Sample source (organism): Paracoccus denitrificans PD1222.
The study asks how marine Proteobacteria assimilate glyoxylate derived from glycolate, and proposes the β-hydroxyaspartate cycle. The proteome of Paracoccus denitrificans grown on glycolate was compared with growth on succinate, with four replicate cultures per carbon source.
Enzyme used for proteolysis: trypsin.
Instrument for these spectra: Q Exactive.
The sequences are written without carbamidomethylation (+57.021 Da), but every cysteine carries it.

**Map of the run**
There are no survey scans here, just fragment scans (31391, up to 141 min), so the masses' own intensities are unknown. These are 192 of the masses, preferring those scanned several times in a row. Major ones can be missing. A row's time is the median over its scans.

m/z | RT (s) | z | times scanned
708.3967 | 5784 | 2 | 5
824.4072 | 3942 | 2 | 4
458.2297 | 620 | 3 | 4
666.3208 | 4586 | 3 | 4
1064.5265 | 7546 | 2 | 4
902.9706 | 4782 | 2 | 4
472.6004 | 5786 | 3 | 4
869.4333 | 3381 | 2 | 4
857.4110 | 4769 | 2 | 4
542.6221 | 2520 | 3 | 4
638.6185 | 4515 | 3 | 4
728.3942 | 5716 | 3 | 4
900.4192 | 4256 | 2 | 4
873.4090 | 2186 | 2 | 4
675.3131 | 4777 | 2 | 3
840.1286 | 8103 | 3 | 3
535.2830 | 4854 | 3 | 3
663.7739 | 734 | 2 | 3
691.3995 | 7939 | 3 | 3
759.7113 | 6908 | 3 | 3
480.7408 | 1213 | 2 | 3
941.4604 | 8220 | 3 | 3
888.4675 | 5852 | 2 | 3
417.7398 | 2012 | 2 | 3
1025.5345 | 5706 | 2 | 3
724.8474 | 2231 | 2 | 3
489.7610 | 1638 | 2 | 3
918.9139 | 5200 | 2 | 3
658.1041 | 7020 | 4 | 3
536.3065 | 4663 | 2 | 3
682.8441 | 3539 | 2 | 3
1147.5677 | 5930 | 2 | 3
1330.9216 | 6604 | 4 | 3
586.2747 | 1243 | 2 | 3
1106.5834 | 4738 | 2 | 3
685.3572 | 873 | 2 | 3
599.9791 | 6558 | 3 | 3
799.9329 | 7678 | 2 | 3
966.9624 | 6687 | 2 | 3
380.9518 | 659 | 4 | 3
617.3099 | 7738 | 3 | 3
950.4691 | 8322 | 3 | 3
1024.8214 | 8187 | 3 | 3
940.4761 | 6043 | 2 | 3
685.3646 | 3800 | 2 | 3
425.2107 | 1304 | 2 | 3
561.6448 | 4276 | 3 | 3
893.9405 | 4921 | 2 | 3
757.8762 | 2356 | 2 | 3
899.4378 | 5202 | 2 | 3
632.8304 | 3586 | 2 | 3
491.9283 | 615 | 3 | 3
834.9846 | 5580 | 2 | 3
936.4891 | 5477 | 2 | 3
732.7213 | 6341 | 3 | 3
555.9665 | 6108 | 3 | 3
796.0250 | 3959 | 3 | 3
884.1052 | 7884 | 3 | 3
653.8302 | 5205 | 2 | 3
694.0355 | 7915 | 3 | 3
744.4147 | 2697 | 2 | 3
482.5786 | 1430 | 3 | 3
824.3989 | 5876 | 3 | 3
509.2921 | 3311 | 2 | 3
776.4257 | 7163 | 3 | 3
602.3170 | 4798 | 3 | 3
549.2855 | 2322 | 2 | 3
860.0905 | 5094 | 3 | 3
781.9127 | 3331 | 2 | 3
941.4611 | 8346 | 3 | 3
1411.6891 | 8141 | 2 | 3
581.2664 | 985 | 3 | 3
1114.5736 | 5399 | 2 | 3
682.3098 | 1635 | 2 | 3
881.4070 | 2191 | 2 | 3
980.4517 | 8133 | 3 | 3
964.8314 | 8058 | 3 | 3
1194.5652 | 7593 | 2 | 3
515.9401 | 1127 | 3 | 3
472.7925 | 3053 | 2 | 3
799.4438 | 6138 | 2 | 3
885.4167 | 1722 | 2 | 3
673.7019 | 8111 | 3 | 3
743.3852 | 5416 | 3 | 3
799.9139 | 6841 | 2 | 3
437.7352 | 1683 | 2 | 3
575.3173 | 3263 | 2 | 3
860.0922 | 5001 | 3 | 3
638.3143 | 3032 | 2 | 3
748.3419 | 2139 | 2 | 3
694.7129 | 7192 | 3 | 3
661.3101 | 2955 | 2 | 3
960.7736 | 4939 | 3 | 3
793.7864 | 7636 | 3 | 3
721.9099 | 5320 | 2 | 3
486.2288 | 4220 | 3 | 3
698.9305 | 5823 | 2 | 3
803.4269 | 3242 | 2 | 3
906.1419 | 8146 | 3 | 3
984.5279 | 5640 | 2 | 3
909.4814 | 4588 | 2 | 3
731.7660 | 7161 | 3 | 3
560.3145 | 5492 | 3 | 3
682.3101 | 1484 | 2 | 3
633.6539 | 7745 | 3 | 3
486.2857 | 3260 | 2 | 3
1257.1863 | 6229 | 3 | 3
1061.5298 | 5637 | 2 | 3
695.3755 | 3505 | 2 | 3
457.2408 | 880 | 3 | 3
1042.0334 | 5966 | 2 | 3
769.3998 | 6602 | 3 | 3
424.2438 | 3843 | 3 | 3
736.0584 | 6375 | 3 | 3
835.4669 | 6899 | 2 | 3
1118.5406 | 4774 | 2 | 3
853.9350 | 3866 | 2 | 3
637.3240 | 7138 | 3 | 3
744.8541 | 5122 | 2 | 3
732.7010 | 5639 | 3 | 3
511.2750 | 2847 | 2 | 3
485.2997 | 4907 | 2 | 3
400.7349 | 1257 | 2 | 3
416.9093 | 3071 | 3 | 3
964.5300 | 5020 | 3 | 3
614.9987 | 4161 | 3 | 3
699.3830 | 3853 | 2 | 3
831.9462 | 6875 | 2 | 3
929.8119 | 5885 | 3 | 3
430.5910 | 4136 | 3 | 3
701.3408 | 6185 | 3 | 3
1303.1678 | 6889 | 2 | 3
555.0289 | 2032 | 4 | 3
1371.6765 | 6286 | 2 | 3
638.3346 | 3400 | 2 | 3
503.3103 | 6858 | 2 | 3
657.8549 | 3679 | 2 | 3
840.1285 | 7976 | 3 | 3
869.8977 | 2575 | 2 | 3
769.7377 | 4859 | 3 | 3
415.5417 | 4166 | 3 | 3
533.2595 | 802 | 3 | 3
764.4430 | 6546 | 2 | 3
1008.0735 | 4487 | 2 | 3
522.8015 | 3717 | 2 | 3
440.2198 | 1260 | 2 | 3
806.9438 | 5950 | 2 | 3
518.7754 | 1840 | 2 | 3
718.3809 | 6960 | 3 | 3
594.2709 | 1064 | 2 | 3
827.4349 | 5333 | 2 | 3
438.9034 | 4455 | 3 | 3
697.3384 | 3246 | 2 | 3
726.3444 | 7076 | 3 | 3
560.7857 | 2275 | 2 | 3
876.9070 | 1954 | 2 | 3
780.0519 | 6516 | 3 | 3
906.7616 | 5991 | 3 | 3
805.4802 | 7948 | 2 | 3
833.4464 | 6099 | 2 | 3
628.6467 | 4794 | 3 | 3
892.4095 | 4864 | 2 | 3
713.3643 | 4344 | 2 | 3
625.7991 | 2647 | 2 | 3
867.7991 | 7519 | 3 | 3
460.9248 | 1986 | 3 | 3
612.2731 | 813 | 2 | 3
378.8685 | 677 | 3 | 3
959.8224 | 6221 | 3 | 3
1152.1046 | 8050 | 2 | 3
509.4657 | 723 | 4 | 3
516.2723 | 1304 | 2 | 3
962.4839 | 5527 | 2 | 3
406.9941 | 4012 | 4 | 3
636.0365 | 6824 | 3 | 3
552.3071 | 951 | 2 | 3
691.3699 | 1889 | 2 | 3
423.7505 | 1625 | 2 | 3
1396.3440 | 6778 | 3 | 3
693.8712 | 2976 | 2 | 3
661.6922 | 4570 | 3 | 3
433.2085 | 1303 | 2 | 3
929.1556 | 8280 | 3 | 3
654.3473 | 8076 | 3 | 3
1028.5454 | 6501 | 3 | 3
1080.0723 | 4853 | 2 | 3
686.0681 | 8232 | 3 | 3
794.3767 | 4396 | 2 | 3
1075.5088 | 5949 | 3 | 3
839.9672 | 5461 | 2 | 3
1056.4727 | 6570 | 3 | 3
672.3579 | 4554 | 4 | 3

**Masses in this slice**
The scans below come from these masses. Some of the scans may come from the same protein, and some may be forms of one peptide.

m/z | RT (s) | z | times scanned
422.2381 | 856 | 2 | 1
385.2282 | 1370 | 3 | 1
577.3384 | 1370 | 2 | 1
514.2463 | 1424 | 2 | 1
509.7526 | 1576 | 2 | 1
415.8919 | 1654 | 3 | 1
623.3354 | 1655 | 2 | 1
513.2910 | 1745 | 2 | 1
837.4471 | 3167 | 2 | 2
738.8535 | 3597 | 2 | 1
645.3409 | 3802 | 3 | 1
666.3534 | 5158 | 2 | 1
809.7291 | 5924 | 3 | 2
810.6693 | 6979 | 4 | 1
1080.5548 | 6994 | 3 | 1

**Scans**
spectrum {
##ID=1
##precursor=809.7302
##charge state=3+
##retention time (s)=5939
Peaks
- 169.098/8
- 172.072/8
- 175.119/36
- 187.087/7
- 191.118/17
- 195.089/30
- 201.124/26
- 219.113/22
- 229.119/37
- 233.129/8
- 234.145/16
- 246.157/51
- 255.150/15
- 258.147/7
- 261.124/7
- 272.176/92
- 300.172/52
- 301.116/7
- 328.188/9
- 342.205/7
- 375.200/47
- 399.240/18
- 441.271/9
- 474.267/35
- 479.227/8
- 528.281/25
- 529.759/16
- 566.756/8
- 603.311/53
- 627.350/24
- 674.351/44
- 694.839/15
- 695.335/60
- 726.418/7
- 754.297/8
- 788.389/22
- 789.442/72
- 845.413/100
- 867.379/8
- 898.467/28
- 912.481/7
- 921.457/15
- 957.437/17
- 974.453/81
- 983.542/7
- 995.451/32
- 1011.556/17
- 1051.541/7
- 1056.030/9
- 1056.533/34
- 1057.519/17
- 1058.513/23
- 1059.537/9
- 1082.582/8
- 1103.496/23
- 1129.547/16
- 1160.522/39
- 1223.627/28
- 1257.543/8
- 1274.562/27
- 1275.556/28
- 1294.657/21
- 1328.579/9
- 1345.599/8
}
Peak assignments: {"y1": 175.12, "y2": 246.16, "y3": 375.20, "y4": 474.27, "y5": 603.31, "y6": 674.35, "y7": 788.39, "y8": 845.41, "y9": 974.45, "y10": 1103.50, "y11": 1160.52, "y12": 1274.56, "y13": 1345.60, "b2": 300.17, "b3": 399.24, "b4": 528.28, "b5": 627.35, "b6": 726.42, "b8": 898.47, "b9": 1011.56, "b10": 1082.58, "y9-17": 957.44, "y12-17": 1257.54, "y13-17": 1328.58, "a2": 272.18, "NG internal": 172.07, "VE-28 internal": 201.12, "VE internal": 229.12, "NGE internal": 301.12, "VEV internal": 328.19, "IVE internal": 342.21, "IVEV internal": 441.27, "y12 iso1": 1275.56}
Match: WIVEVVDGLAANGEEGNAEVEAR
ID confidence: confident, 99%
From: Serine hydroxymethyltransferase (glyA, A1B0I7)

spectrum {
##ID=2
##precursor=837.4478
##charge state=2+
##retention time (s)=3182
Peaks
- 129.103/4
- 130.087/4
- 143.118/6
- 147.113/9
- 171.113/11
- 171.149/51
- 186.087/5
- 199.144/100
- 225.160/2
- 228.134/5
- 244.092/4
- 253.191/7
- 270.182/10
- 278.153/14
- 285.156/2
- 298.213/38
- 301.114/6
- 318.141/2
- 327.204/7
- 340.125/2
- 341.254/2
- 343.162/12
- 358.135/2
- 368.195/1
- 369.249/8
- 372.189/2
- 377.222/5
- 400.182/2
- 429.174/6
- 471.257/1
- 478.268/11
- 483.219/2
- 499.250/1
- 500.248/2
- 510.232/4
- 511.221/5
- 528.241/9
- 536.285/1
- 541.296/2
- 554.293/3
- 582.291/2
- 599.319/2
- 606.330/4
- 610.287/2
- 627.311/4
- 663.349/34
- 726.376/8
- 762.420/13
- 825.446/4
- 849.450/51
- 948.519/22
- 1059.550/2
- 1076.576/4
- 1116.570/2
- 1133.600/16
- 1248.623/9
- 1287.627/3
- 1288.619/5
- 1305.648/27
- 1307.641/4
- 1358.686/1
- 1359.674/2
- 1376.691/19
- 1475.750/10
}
Peak assignments: {"y1": 147.11, "y2": 278.15, "y3": 377.22, "y4": 478.27, "y5": 606.33, "y6": 663.35, "y7": 762.42, "y8": 849.45, "y9": 948.52, "y10": 1076.58, "y11": 1133.60, "y12": 1248.62, "y13": 1305.65, "y14": 1376.69, "y15": 1475.75, "b2": 199.14, "b3": 298.21, "b4": 369.25, "b6": 541.30, "b8": 726.38, "b9": 825.45, "y1-18": 129.10, "y1-17": 130.09, "y10-17": 1059.55, "y11-17": 1116.57, "y13-18": 1287.63, "y13-17": 1288.62, "y14-18": 1358.69, "a2": 171.15, "a4": 341.25, "VA-28 internal": 143.12, "VA internal": 171.11, "GQ internal": 186.09, "QV internal": 228.13, "AGD internal": 244.09, "VVA internal": 270.18, "GQV internal": 285.16, "DGQ internal": 301.11, "VVAG internal": 327.20, "VAGD internal": 343.16, "GDGQ internal": 358.14, "GQVS internal": 372.19, "DGQV internal": 400.18}
Match: VVVAGDGQVSVGQTVMK
ID confidence: confident, 99%
From: ATP-dependent protease subunit HslV (hslV, A1B5T1)

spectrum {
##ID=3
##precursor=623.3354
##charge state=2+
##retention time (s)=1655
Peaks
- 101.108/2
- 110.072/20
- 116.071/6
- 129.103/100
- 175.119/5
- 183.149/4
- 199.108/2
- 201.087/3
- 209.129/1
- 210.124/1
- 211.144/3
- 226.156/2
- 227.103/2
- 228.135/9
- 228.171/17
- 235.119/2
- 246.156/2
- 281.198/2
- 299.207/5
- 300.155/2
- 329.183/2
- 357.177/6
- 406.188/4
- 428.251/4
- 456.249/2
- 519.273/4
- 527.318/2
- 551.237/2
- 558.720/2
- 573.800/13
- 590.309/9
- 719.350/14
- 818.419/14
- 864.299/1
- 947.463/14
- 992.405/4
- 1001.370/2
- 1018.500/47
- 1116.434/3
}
Peak assignments: {"y1": 175.12, "y2": 246.16, "y3": 406.19, "y4": 519.27, "y5": 590.31, "y6": 719.35, "y7": 818.42, "y8": 947.46, "y9": 1018.50, "y10(2+)": 573.80, "b2": 228.17, "b3": 299.21, "b4": 428.25, "b5": 527.32, "b2-17": 211.14, "b3-18": 281.20, "AE internal": 201.09, "AEV internal": 300.16, "KAE internal": 329.18, "imm. K": 101.11}
Match: VKAEVEALCAR
ID confidence: confident, 99%
From: Serine hydroxymethyltransferase (glyA, A1B0I7)

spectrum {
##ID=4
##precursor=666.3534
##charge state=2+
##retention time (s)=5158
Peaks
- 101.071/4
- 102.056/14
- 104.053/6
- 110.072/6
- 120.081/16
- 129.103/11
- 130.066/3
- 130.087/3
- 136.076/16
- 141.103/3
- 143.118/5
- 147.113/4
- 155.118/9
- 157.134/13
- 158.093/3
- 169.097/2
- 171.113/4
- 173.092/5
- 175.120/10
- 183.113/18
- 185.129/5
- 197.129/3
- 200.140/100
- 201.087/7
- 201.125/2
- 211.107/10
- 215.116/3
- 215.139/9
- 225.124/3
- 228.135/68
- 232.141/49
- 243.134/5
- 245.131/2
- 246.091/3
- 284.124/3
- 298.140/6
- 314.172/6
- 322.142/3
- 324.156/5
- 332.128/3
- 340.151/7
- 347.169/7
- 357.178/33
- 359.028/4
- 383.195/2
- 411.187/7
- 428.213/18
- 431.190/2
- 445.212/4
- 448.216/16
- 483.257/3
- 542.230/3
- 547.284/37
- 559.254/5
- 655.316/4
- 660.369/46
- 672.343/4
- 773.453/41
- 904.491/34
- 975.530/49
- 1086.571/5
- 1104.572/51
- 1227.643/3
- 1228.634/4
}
Peak assignments: {"y1": 175.12, "y2": 232.14, "y3": 347.17, "y4": 448.22, "y5": 547.28, "y6": 660.37, "y7": 773.45, "y8": 904.49, "y9": 975.53, "y10": 1104.57, "b2": 228.14, "b3": 357.18, "b4": 428.21, "b5": 559.25, "b6": 672.34, "y1-17": 158.09, "y2-17": 215.12, "y4-17": 431.19, "y10-18": 1086.57, "b2-17": 211.11, "b3-17": 340.15, "b4-17": 411.19, "b5-17": 542.23, "b6-17": 655.32, "a2": 200.14, "EA-28 internal": 173.09, "VT-18 internal": 183.11, "EA internal": 201.09, "VT internal": 201.13, "LE-28 internal": 215.14, "LE-18 internal": 225.12, "LE internal": 243.13, "ML internal": 245.13, "LEA internal": 314.17, "EAM internal": 332.13, "LEAM internal": 445.21, "imm. E": 102.06, "imm. M": 104.05}
Match: NLEAMLIVTDGR
ID confidence: confident, 99%
From: ATP-dependent protease subunit HslV (hslV, A1B5T1)

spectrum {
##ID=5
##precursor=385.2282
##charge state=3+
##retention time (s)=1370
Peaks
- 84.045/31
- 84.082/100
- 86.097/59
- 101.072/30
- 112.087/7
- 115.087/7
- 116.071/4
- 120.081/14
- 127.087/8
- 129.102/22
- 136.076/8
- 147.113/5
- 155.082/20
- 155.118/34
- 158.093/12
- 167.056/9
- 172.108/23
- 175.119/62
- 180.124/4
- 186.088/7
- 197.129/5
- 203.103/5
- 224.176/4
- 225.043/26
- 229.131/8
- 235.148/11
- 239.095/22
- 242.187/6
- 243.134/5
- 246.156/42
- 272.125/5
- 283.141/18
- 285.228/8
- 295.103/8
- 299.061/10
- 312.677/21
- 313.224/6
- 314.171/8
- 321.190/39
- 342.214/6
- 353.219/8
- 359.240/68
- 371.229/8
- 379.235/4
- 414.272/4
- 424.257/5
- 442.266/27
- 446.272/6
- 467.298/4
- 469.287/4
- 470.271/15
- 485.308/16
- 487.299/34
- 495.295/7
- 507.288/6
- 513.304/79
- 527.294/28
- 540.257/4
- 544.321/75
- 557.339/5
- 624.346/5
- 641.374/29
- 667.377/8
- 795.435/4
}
Peak assignments: {"y1": 175.12, "y2": 246.16, "y3": 359.24, "y3(2+)": 180.12, "y4": 487.30, "y5": 544.32, "y6": 641.37, "y6(2+)": 321.19, "b2": 242.19, "b3": 371.23, "b4": 442.27, "b5": 513.30, "b7": 667.38, "b8": 795.44, "y1-17": 158.09, "y2-17": 229.13, "y3-17": 342.21, "y4-18": 469.29, "y4-17": 470.27, "y5-17": 527.29, "y6-17": 624.35, "y6-17(2+)": 312.68, "b2-18": 224.18, "b3-18": 353.22, "b4-18": 424.26, "b5-18": 495.30, "a4": 414.27, "a5": 485.31, "PG-28 internal": 127.09, "PG internal": 155.08, "GQ internal": 186.09, "LE internal": 243.13, "EAA internal": 272.13, "PGQ internal": 283.14, "LEA internal": 314.17, "imm. E-18": 84.05, "imm. K-17": 84.08, "imm. L/I": 86.10, "imm. Q": 101.07, "imm. R-17": 112.09}
Match: KLEAAPGQLAR
ID confidence: confident, 99%
From: ATP-dependent protease subunit HslV (hslV, A1B5T1)

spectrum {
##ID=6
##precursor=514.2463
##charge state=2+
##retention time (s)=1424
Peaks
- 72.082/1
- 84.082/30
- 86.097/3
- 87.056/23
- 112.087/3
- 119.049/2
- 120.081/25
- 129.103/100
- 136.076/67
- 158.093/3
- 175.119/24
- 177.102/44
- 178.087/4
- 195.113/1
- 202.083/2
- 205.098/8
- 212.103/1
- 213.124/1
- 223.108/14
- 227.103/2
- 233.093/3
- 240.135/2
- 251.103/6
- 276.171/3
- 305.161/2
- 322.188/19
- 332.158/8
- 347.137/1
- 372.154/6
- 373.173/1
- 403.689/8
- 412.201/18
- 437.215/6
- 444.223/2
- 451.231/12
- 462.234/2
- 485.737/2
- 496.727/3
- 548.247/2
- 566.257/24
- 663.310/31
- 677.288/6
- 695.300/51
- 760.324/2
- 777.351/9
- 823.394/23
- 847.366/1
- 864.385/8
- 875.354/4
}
Peak assignments: {"y1": 175.12, "y2": 322.19, "y3": 451.23, "y4": 566.26, "y5": 695.30, "y6": 823.39, "y6(2+)": 412.20, "y7(2+)": 485.74, "b2": 205.10, "b4": 462.23, "y1-17": 158.09, "y2-17": 305.16, "y4-18": 548.25, "y5-18": 677.29, "y6-17(2+)": 403.69, "b4-18": 444.22, "b4-17(2+)": 223.11, "a2": 177.10, "FK internal": 276.17, "KED internal": 373.17, "imm. K-17": 84.08, "imm. R-17": 112.09, "imm. F": 120.08}
Match: GFKEDEFR
ID confidence: confident, 99%
From: Serine hydroxymethyltransferase (glyA, A1B0I7)

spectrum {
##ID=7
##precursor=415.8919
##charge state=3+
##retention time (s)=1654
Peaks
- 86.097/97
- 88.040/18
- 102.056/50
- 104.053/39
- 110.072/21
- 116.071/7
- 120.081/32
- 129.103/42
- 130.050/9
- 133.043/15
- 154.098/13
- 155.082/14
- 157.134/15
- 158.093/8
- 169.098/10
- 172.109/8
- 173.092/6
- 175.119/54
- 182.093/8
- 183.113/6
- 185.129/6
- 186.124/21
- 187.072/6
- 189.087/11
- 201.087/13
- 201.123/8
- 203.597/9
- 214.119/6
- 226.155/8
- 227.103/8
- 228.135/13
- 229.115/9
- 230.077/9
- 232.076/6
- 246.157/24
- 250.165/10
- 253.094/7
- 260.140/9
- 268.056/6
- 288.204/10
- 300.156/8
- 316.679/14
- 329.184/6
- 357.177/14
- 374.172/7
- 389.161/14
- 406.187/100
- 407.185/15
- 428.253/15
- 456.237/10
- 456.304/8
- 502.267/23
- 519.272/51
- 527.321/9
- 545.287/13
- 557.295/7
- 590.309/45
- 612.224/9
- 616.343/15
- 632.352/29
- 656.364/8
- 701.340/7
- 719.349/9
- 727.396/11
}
Same neutral mass as scan 3, at another charge and at about the same time. Shared peaks include that scan's b4, b5, y1, y2, y3, y4, y5 and y6.
Peak assignments: {"y1": 175.12, "y2": 246.16, "y3": 406.19, "y3(2+)": 203.60, "y4": 519.27, "y4(2+)": 260.14, "y5": 590.31, "y6": 719.35, "b4": 428.25, "b5": 527.32, "b6": 656.36, "b7": 727.40, "y1-17": 158.09, "y3-17": 389.16, "y6-18": 701.34, "AL-28 internal": 157.13, "AE-28 internal": 173.09, "AL internal": 185.13, "AE internal": 201.09, "CA internal": 232.08, "AEV internal": 300.16, "KAE internal": 329.18, "imm. L/I": 86.10, "imm. E": 102.06, "imm. C(cam)": 133.04}
Match: VKAEVEALCAR
ID confidence: confident, 98%
From: Serine hydroxymethyltransferase (glyA, A1B0I7)

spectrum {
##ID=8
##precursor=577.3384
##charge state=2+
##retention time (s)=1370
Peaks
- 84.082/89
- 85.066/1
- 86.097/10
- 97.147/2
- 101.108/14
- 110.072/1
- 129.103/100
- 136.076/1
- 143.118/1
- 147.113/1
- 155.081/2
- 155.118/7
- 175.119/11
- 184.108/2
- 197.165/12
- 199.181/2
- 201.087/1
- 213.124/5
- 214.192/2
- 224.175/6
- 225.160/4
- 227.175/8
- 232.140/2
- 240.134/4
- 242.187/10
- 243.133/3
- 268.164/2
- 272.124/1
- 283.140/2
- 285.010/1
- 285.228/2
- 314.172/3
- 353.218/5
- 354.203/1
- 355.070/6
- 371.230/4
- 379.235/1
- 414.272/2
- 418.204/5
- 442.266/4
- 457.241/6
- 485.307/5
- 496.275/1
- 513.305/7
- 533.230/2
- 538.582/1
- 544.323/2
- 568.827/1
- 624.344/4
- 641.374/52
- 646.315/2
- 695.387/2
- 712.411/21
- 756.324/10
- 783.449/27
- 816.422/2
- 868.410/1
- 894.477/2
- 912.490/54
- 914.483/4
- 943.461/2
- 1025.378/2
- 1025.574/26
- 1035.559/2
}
The same neutral mass as scan 5, at another charge and at about the same time. Shared peaks include scan 5's b2, b3, b4, b5, y1, y5 and y6.
Peak assignments: {"y1": 175.12, "y5": 544.32, "y6": 641.37, "y7": 712.41, "y8": 783.45, "y9": 912.49, "y10": 1025.57, "b2": 242.19, "b3": 371.23, "b4": 442.27, "b5": 513.31, "y6-17": 624.34, "y7-17": 695.39, "y9-18": 894.48, "b2-18": 224.18, "b2-17": 225.16, "b3-18": 353.22, "b3-17": 354.20, "b5-17": 496.28, "a1": 101.11, "a2": 214.19, "a4": 414.27, "a5": 485.31, "p-17(2+)": 568.83, "PG internal": 155.08, "EA internal": 201.09, "AAP internal": 240.13, "LE internal": 243.13, "EAA internal": 272.12, "PGQ internal": 283.14, "LEA internal": 314.17, "imm. K-17": 84.08, "imm. L/I": 86.10}
Match: KLEAAPGQLAR
ID confidence: confident, 99%
From: ATP-dependent protease subunit HslV (hslV, A1B5T1)

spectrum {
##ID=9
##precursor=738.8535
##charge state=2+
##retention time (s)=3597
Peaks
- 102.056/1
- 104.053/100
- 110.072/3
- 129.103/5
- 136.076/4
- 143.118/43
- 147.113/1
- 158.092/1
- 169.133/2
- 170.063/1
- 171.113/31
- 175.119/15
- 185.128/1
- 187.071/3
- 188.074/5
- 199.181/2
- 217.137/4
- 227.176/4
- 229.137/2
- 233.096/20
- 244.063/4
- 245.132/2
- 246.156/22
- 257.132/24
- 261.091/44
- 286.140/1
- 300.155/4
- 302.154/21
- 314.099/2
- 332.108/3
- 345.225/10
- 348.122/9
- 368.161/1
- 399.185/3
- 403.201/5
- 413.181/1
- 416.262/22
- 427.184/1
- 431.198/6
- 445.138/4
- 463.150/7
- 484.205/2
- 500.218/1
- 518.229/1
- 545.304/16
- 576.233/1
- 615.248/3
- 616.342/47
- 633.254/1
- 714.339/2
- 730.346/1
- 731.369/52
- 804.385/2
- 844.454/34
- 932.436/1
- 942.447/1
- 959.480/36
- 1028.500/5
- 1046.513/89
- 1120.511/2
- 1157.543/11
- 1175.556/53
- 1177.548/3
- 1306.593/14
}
Peak assignments: {"y1": 175.12, "y2": 246.16, "y3": 345.23, "y4": 416.26, "y5": 545.30, "y6": 616.34, "y7": 731.37, "y8": 844.45, "y9": 959.48, "y10": 1046.51, "y11": 1175.56, "y12": 1306.59, "b2": 171.11, "b3": 302.15, "b4": 431.20, "b5": 518.23, "b6": 633.25, "y1-17": 158.09, "y7-17": 714.34, "y9-17": 942.45, "y10-18": 1028.50, "y11-18": 1157.54, "b5-18": 500.22, "b6-18": 615.25, "a2": 143.12, "a4": 403.20, "p-17(2+)": 730.35, "DA internal": 187.07, "LM-28 internal": 217.14, "ME-28 internal": 233.10, "LM internal": 245.13, "ME internal": 261.09, "LDA internal": 300.16, "ESD-18 internal": 314.10, "ESD internal": 332.11, "MES internal": 348.12, "MESD internal": 463.15, "imm. E": 102.06, "imm. M": 104.05}
Match: GLMESDLDAEAVAR
ID confidence: confident, 99%
From: ATP-dependent protease subunit HslV (hslV, A1B5T1)

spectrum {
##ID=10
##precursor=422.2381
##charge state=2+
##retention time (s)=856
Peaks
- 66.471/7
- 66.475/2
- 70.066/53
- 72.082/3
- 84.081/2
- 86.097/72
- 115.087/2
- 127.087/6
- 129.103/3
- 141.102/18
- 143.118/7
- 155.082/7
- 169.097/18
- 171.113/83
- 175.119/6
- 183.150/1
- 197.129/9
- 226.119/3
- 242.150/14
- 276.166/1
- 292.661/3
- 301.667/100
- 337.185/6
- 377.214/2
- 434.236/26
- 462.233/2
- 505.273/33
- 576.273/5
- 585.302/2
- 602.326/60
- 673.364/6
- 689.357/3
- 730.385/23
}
Peak assignments: {"y1": 175.12, "y2": 276.17, "y3": 377.21, "y4": 434.24, "y5": 505.27, "y6": 602.33, "y6(2+)": 301.67, "y7": 673.36, "y7(2+)": 337.19, "y8": 730.39, "b2": 171.11, "b3": 242.15, "y6-17": 585.30, "y6-18(2+)": 292.66, "a2": 143.12, "AP-28 internal": 141.10, "AP internal": 169.10, "GAP internal": 226.12, "imm. P": 70.07, "imm. L/I": 86.10}
Match: LGAPAGTTR
ID confidence: confident, 99%
From: Serine hydroxymethyltransferase (glyA, A1B0I7)

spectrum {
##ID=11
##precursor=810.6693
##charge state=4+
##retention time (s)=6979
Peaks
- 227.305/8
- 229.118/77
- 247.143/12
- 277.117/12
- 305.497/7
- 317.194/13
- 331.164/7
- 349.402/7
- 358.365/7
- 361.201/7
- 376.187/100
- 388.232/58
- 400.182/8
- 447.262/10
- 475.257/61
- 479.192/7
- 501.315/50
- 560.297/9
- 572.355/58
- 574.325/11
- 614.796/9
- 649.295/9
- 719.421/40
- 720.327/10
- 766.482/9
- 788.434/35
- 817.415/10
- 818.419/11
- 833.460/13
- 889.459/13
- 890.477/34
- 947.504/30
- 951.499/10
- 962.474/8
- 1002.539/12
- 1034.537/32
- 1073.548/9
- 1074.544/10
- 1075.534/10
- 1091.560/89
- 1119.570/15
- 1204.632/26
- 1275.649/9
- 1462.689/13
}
Peak assignments: {"y3": 317.19, "y4": 388.23, "y5": 501.32, "y6": 572.36, "y7": 719.42, "y8": 833.46, "y9": 890.48, "y10": 947.50, "y11": 1034.54, "y12": 1091.56, "y13": 1204.63, "y20(2+)": 962.47, "y28(3+)": 889.46, "b2": 229.12, "b3": 376.19, "b4": 475.26, "b5": 574.33, "b11": 1074.54, "y12-18": 1073.55, "a4": 447.26, "FV internal": 247.14, "PEHD internal": 479.19, "PEHDVA internal": 649.30}
Match: DIFVVTGAGDVLEPEHDVAAIGSGGNFALAAAR
ID confidence: fairly confident, 90%
From: ATP-dependent protease subunit HslV (hslV, A1B5T1)

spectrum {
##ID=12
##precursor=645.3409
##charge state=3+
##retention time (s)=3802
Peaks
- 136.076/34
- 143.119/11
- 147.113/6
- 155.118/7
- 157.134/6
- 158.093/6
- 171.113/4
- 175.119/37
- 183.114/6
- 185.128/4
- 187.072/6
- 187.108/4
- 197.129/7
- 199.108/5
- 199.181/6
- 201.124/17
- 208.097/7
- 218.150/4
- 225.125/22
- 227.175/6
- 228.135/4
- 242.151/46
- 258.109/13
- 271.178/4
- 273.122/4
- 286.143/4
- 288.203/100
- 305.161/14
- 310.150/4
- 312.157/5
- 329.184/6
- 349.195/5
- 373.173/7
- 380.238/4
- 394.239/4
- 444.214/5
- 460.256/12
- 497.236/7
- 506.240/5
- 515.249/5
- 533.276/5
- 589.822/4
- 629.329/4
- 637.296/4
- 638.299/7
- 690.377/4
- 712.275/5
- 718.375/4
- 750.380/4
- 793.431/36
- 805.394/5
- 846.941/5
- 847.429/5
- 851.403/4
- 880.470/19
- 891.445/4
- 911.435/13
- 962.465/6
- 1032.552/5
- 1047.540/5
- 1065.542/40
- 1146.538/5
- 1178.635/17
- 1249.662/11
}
Peak assignments: {"y1": 175.12, "y2": 288.20, "y4": 460.26, "y7": 793.43, "y8": 880.47, "y10": 1065.54, "y10(2+)": 533.28, "y11": 1178.64, "y11(2+)": 589.82, "y12": 1249.66, "y14(2+)": 718.38, "y17(2+)": 846.94, "b2": 242.15, "b3": 329.18, "y1-17": 158.09, "y2-17": 271.18, "y10-18": 1047.54, "b2-17": 225.13, "b3-17": 312.16, "GL-28 internal": 143.12, "AL-28 internal": 157.13, "GL internal": 171.11, "AL internal": 185.13, "DA internal": 187.07, "DAA internal": 258.11, "QSG internal": 273.12, "GLD internal": 286.14, "SGLD internal": 373.17, "PHVGD internal": 506.24}
Match: LQSGLDAALGQSPHVGDIR
ID confidence: confident, 99%
From: Aminotransferase (Pden_3798, A1B8M0)

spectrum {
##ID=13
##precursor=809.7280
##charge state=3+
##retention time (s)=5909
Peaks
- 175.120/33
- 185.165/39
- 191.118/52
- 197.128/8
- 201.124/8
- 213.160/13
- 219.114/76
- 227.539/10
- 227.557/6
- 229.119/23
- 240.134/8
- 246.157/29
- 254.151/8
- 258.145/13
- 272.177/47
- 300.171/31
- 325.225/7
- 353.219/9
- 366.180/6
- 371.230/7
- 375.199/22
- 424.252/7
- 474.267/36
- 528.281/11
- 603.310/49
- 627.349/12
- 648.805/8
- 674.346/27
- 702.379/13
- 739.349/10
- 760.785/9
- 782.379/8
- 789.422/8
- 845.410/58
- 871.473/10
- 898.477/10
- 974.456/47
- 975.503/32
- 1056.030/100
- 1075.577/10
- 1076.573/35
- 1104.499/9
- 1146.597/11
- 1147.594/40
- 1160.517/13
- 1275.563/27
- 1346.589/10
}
The same precursor as scan 1. Shared peaks include that scan's y2, y3, y4, y5, y6, y8, y9 and y11.
Peak assignments: {"y1": 175.12, "y2": 246.16, "y3": 375.20, "y4": 474.27, "y5": 603.31, "y6": 674.35, "y8": 845.41, "y9": 974.46, "y11": 1160.52, "b2": 300.17, "b4": 528.28, "b5": 627.35, "a2": 272.18}
Match: WIVEVVDGLAANGEEGNAEVEAR
ID confidence: confident, 99%
From: Serine hydroxymethyltransferase (glyA, A1B0I7)

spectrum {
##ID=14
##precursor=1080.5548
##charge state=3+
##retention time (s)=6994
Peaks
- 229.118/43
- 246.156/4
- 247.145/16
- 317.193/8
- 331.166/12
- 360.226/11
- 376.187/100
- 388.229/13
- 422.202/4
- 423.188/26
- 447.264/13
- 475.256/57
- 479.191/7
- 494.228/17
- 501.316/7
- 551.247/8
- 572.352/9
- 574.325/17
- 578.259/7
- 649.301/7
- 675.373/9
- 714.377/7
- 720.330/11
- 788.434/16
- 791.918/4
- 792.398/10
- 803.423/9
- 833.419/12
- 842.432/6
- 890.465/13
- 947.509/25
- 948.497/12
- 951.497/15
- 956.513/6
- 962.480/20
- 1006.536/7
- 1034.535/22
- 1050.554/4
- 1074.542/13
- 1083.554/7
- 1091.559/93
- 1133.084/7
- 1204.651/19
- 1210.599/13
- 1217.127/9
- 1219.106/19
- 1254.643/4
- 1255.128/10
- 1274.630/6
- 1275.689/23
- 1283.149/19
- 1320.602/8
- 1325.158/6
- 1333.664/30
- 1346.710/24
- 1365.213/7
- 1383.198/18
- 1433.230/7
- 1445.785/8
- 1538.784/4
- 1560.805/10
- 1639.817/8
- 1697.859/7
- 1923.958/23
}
The same neutral mass as scan 11, at another charge and at about the same time. Recurring here: scan 11's y4, y5, y6, y10, y11, y12, y13 and y20(2+).
Peak assignments: {"y2": 246.16, "y3": 317.19, "y4": 388.23, "y5": 501.32, "y6": 572.35, "y10": 947.51, "y11": 1034.54, "y12": 1091.56, "y13": 1204.65, "y14": 1275.69, "y15": 1346.71, "y16": 1445.79, "y17": 1560.81, "y18": 1697.86, "y20": 1923.96, "y20(2+)": 962.48, "y22(2+)": 1083.55, "y23(2+)": 1133.08, "y25(2+)": 1219.11, "y26(2+)": 1254.64, "y27(2+)": 1283.15, "y28(2+)": 1333.66, "y29(2+)": 1383.20, "b2": 229.12, "b3": 376.19, "b4": 475.26, "b5": 574.33, "b6": 675.37, "b8": 803.42, "b11": 1074.54, "y25-17(2+)": 1210.60, "y27-17(2+)": 1274.63, "y28-17(2+)": 1325.16, "b7-18": 714.38, "b9-18": 842.43, "a4": 447.26, "FV internal": 247.15, "IFV internal": 360.23, "PEHD internal": 479.19, "PEHDV internal": 578.26}
Match: DIFVVTGAGDVLEPEHDVAAIGSGGNFALAAAR
ID confidence: confident, 99%
From: ATP-dependent protease subunit HslV (hslV, A1B5T1)

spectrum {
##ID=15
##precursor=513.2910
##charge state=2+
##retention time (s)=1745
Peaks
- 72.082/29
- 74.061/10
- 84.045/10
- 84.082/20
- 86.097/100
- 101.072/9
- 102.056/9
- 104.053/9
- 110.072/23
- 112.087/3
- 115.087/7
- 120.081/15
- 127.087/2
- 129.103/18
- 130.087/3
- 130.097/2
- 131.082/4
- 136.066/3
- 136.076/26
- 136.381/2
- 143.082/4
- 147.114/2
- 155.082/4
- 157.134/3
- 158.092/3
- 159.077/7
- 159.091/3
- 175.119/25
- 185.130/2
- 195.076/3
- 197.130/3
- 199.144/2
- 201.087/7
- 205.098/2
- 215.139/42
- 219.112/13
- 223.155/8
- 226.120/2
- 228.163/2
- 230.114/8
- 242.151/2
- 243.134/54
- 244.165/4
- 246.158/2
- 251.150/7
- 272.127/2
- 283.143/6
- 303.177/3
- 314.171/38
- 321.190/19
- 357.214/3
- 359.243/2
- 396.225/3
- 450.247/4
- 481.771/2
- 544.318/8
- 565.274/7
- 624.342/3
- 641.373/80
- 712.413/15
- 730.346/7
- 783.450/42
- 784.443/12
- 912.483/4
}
Relative to scan 8, the neutral mass is about 128.09 Da lighter. Recurring here: that scan's y1, y5, y6, y7, y8 and y9. Shifted by that mass: that scan's b3 to 243.13 (b2 here), b4 to 314.17 (b3 here).
Peak assignments: {"y1": 175.12, "y2": 246.16, "y3": 359.24, "y5": 544.32, "y6": 641.37, "y6(2+)": 321.19, "y7": 712.41, "y8": 783.45, "y9": 912.48, "b2": 243.13, "b3": 314.17, "y1-17": 158.09, "y6-17": 624.34, "a2": 215.14, "AA-28 internal": 115.09, "PG-28 internal": 127.09, "AA internal": 143.08, "PG internal": 155.08, "LA-28 internal": 157.13, "LA internal": 185.13, "EA internal": 201.09, "APG internal": 226.12, "QL internal": 242.15, "EAA internal": 272.13, "PGQ internal": 283.14, "PGQL internal": 396.23, "imm. E-18": 84.05, "imm. L/I": 86.10, "imm. Q": 101.07, "imm. E": 102.06, "imm. R-17": 112.09}
Match: LEAAPGQLAR
ID confidence: confident, 99%
From: ATP-dependent protease subunit HslV (hslV, A1B5T1)

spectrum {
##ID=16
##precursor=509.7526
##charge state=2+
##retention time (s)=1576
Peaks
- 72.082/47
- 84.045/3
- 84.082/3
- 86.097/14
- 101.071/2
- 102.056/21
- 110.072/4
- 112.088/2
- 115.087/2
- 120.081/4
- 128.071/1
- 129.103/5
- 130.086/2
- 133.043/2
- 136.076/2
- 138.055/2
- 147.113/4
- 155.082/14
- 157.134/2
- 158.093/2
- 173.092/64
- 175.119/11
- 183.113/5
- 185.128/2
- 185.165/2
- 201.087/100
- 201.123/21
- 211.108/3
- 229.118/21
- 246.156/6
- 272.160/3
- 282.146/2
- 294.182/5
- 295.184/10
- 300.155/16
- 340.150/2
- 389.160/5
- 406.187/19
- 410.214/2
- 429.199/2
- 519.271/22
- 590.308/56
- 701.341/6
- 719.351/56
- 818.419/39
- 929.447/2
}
Relative to scan 7, the neutral mass is about 227.16 Da lighter. Recurring here: that scan's y1, y2, y3, y4, y5 and y6. Shifted by that mass: that scan's b4 to 201.09 (b2 here), b5 to 300.16 (b3 here), b6 to 429.20 (b4 here).
Peak assignments: {"y1": 175.12, "y2": 246.16, "y3": 406.19, "y4": 519.27, "y5": 590.31, "y6": 719.35, "y7": 818.42, "b2": 201.09, "b3": 300.16, "b4": 429.20, "y1-17": 158.09, "y3-17": 389.16, "y6-18": 701.34, "y8-18": 929.45, "b3-18": 282.15, "a2": 173.09, "a3": 272.16, "AL-28 internal": 157.13, "AL internal": 185.13, "EV-28 internal": 201.12, "EV-18 internal": 211.11, "EV internal": 229.12, "imm. V": 72.08, "imm. E-18": 84.05, "imm. L/I": 86.10, "imm. E": 102.06, "imm. R-17": 112.09, "imm. C(cam)": 133.04}
Match: AEVEALCAR
ID confidence: confident, 99%
From: Serine hydroxymethyltransferase (glyA, A1B0I7)

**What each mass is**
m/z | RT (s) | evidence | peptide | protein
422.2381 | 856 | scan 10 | LGAPAGTTR | glyA
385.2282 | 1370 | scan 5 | KLEAAPGQLAR | hslV
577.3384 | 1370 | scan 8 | KLEAAPGQLAR | hslV
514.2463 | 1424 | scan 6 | GFKEDEFR | glyA
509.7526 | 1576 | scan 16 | AEVEALCAR | glyA
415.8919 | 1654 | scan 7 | VKAEVEALCAR | glyA
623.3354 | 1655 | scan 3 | VKAEVEALCAR | glyA
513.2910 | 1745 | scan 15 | LEAAPGQLAR | hslV
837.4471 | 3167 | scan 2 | VVVAGDGQVSVGQTVMK | hslV
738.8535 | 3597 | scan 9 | GLMESDLDAEAVAR | hslV
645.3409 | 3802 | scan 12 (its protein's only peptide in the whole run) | LQSGLDAALGQSPHVGDIR | Aminotransferase (A1B8M0) (rests on one peptide)
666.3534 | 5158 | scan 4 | NLEAMLIVTDGR | hslV
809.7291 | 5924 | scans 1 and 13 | WIVEVVDGLAANGEEGNAEVEAR | glyA
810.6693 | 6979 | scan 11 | DIFVVTGAGDVLEPEHDVAAIGSGGNFALAAAR | hslV
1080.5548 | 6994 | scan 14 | DIFVVTGAGDVLEPEHDVAAIGSGGNFALAAAR | hslV

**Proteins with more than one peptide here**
- Scans 1, 3, 6, 7, 10, 13 and 16: 5 peptides of Serine hydroxymethyltransferase (glyA, A1B0I7). These scans cover residues 366-382 and 387-420 of its 427 residues.
- Scans 2, 4, 5, 8, 9, 11, 14 and 15: 6 peptides of ATP-dependent protease subunit HslV (hslV, A1B5T1). These scans cover residues 23-39, 76-86 and 103-161 of its 184 residues.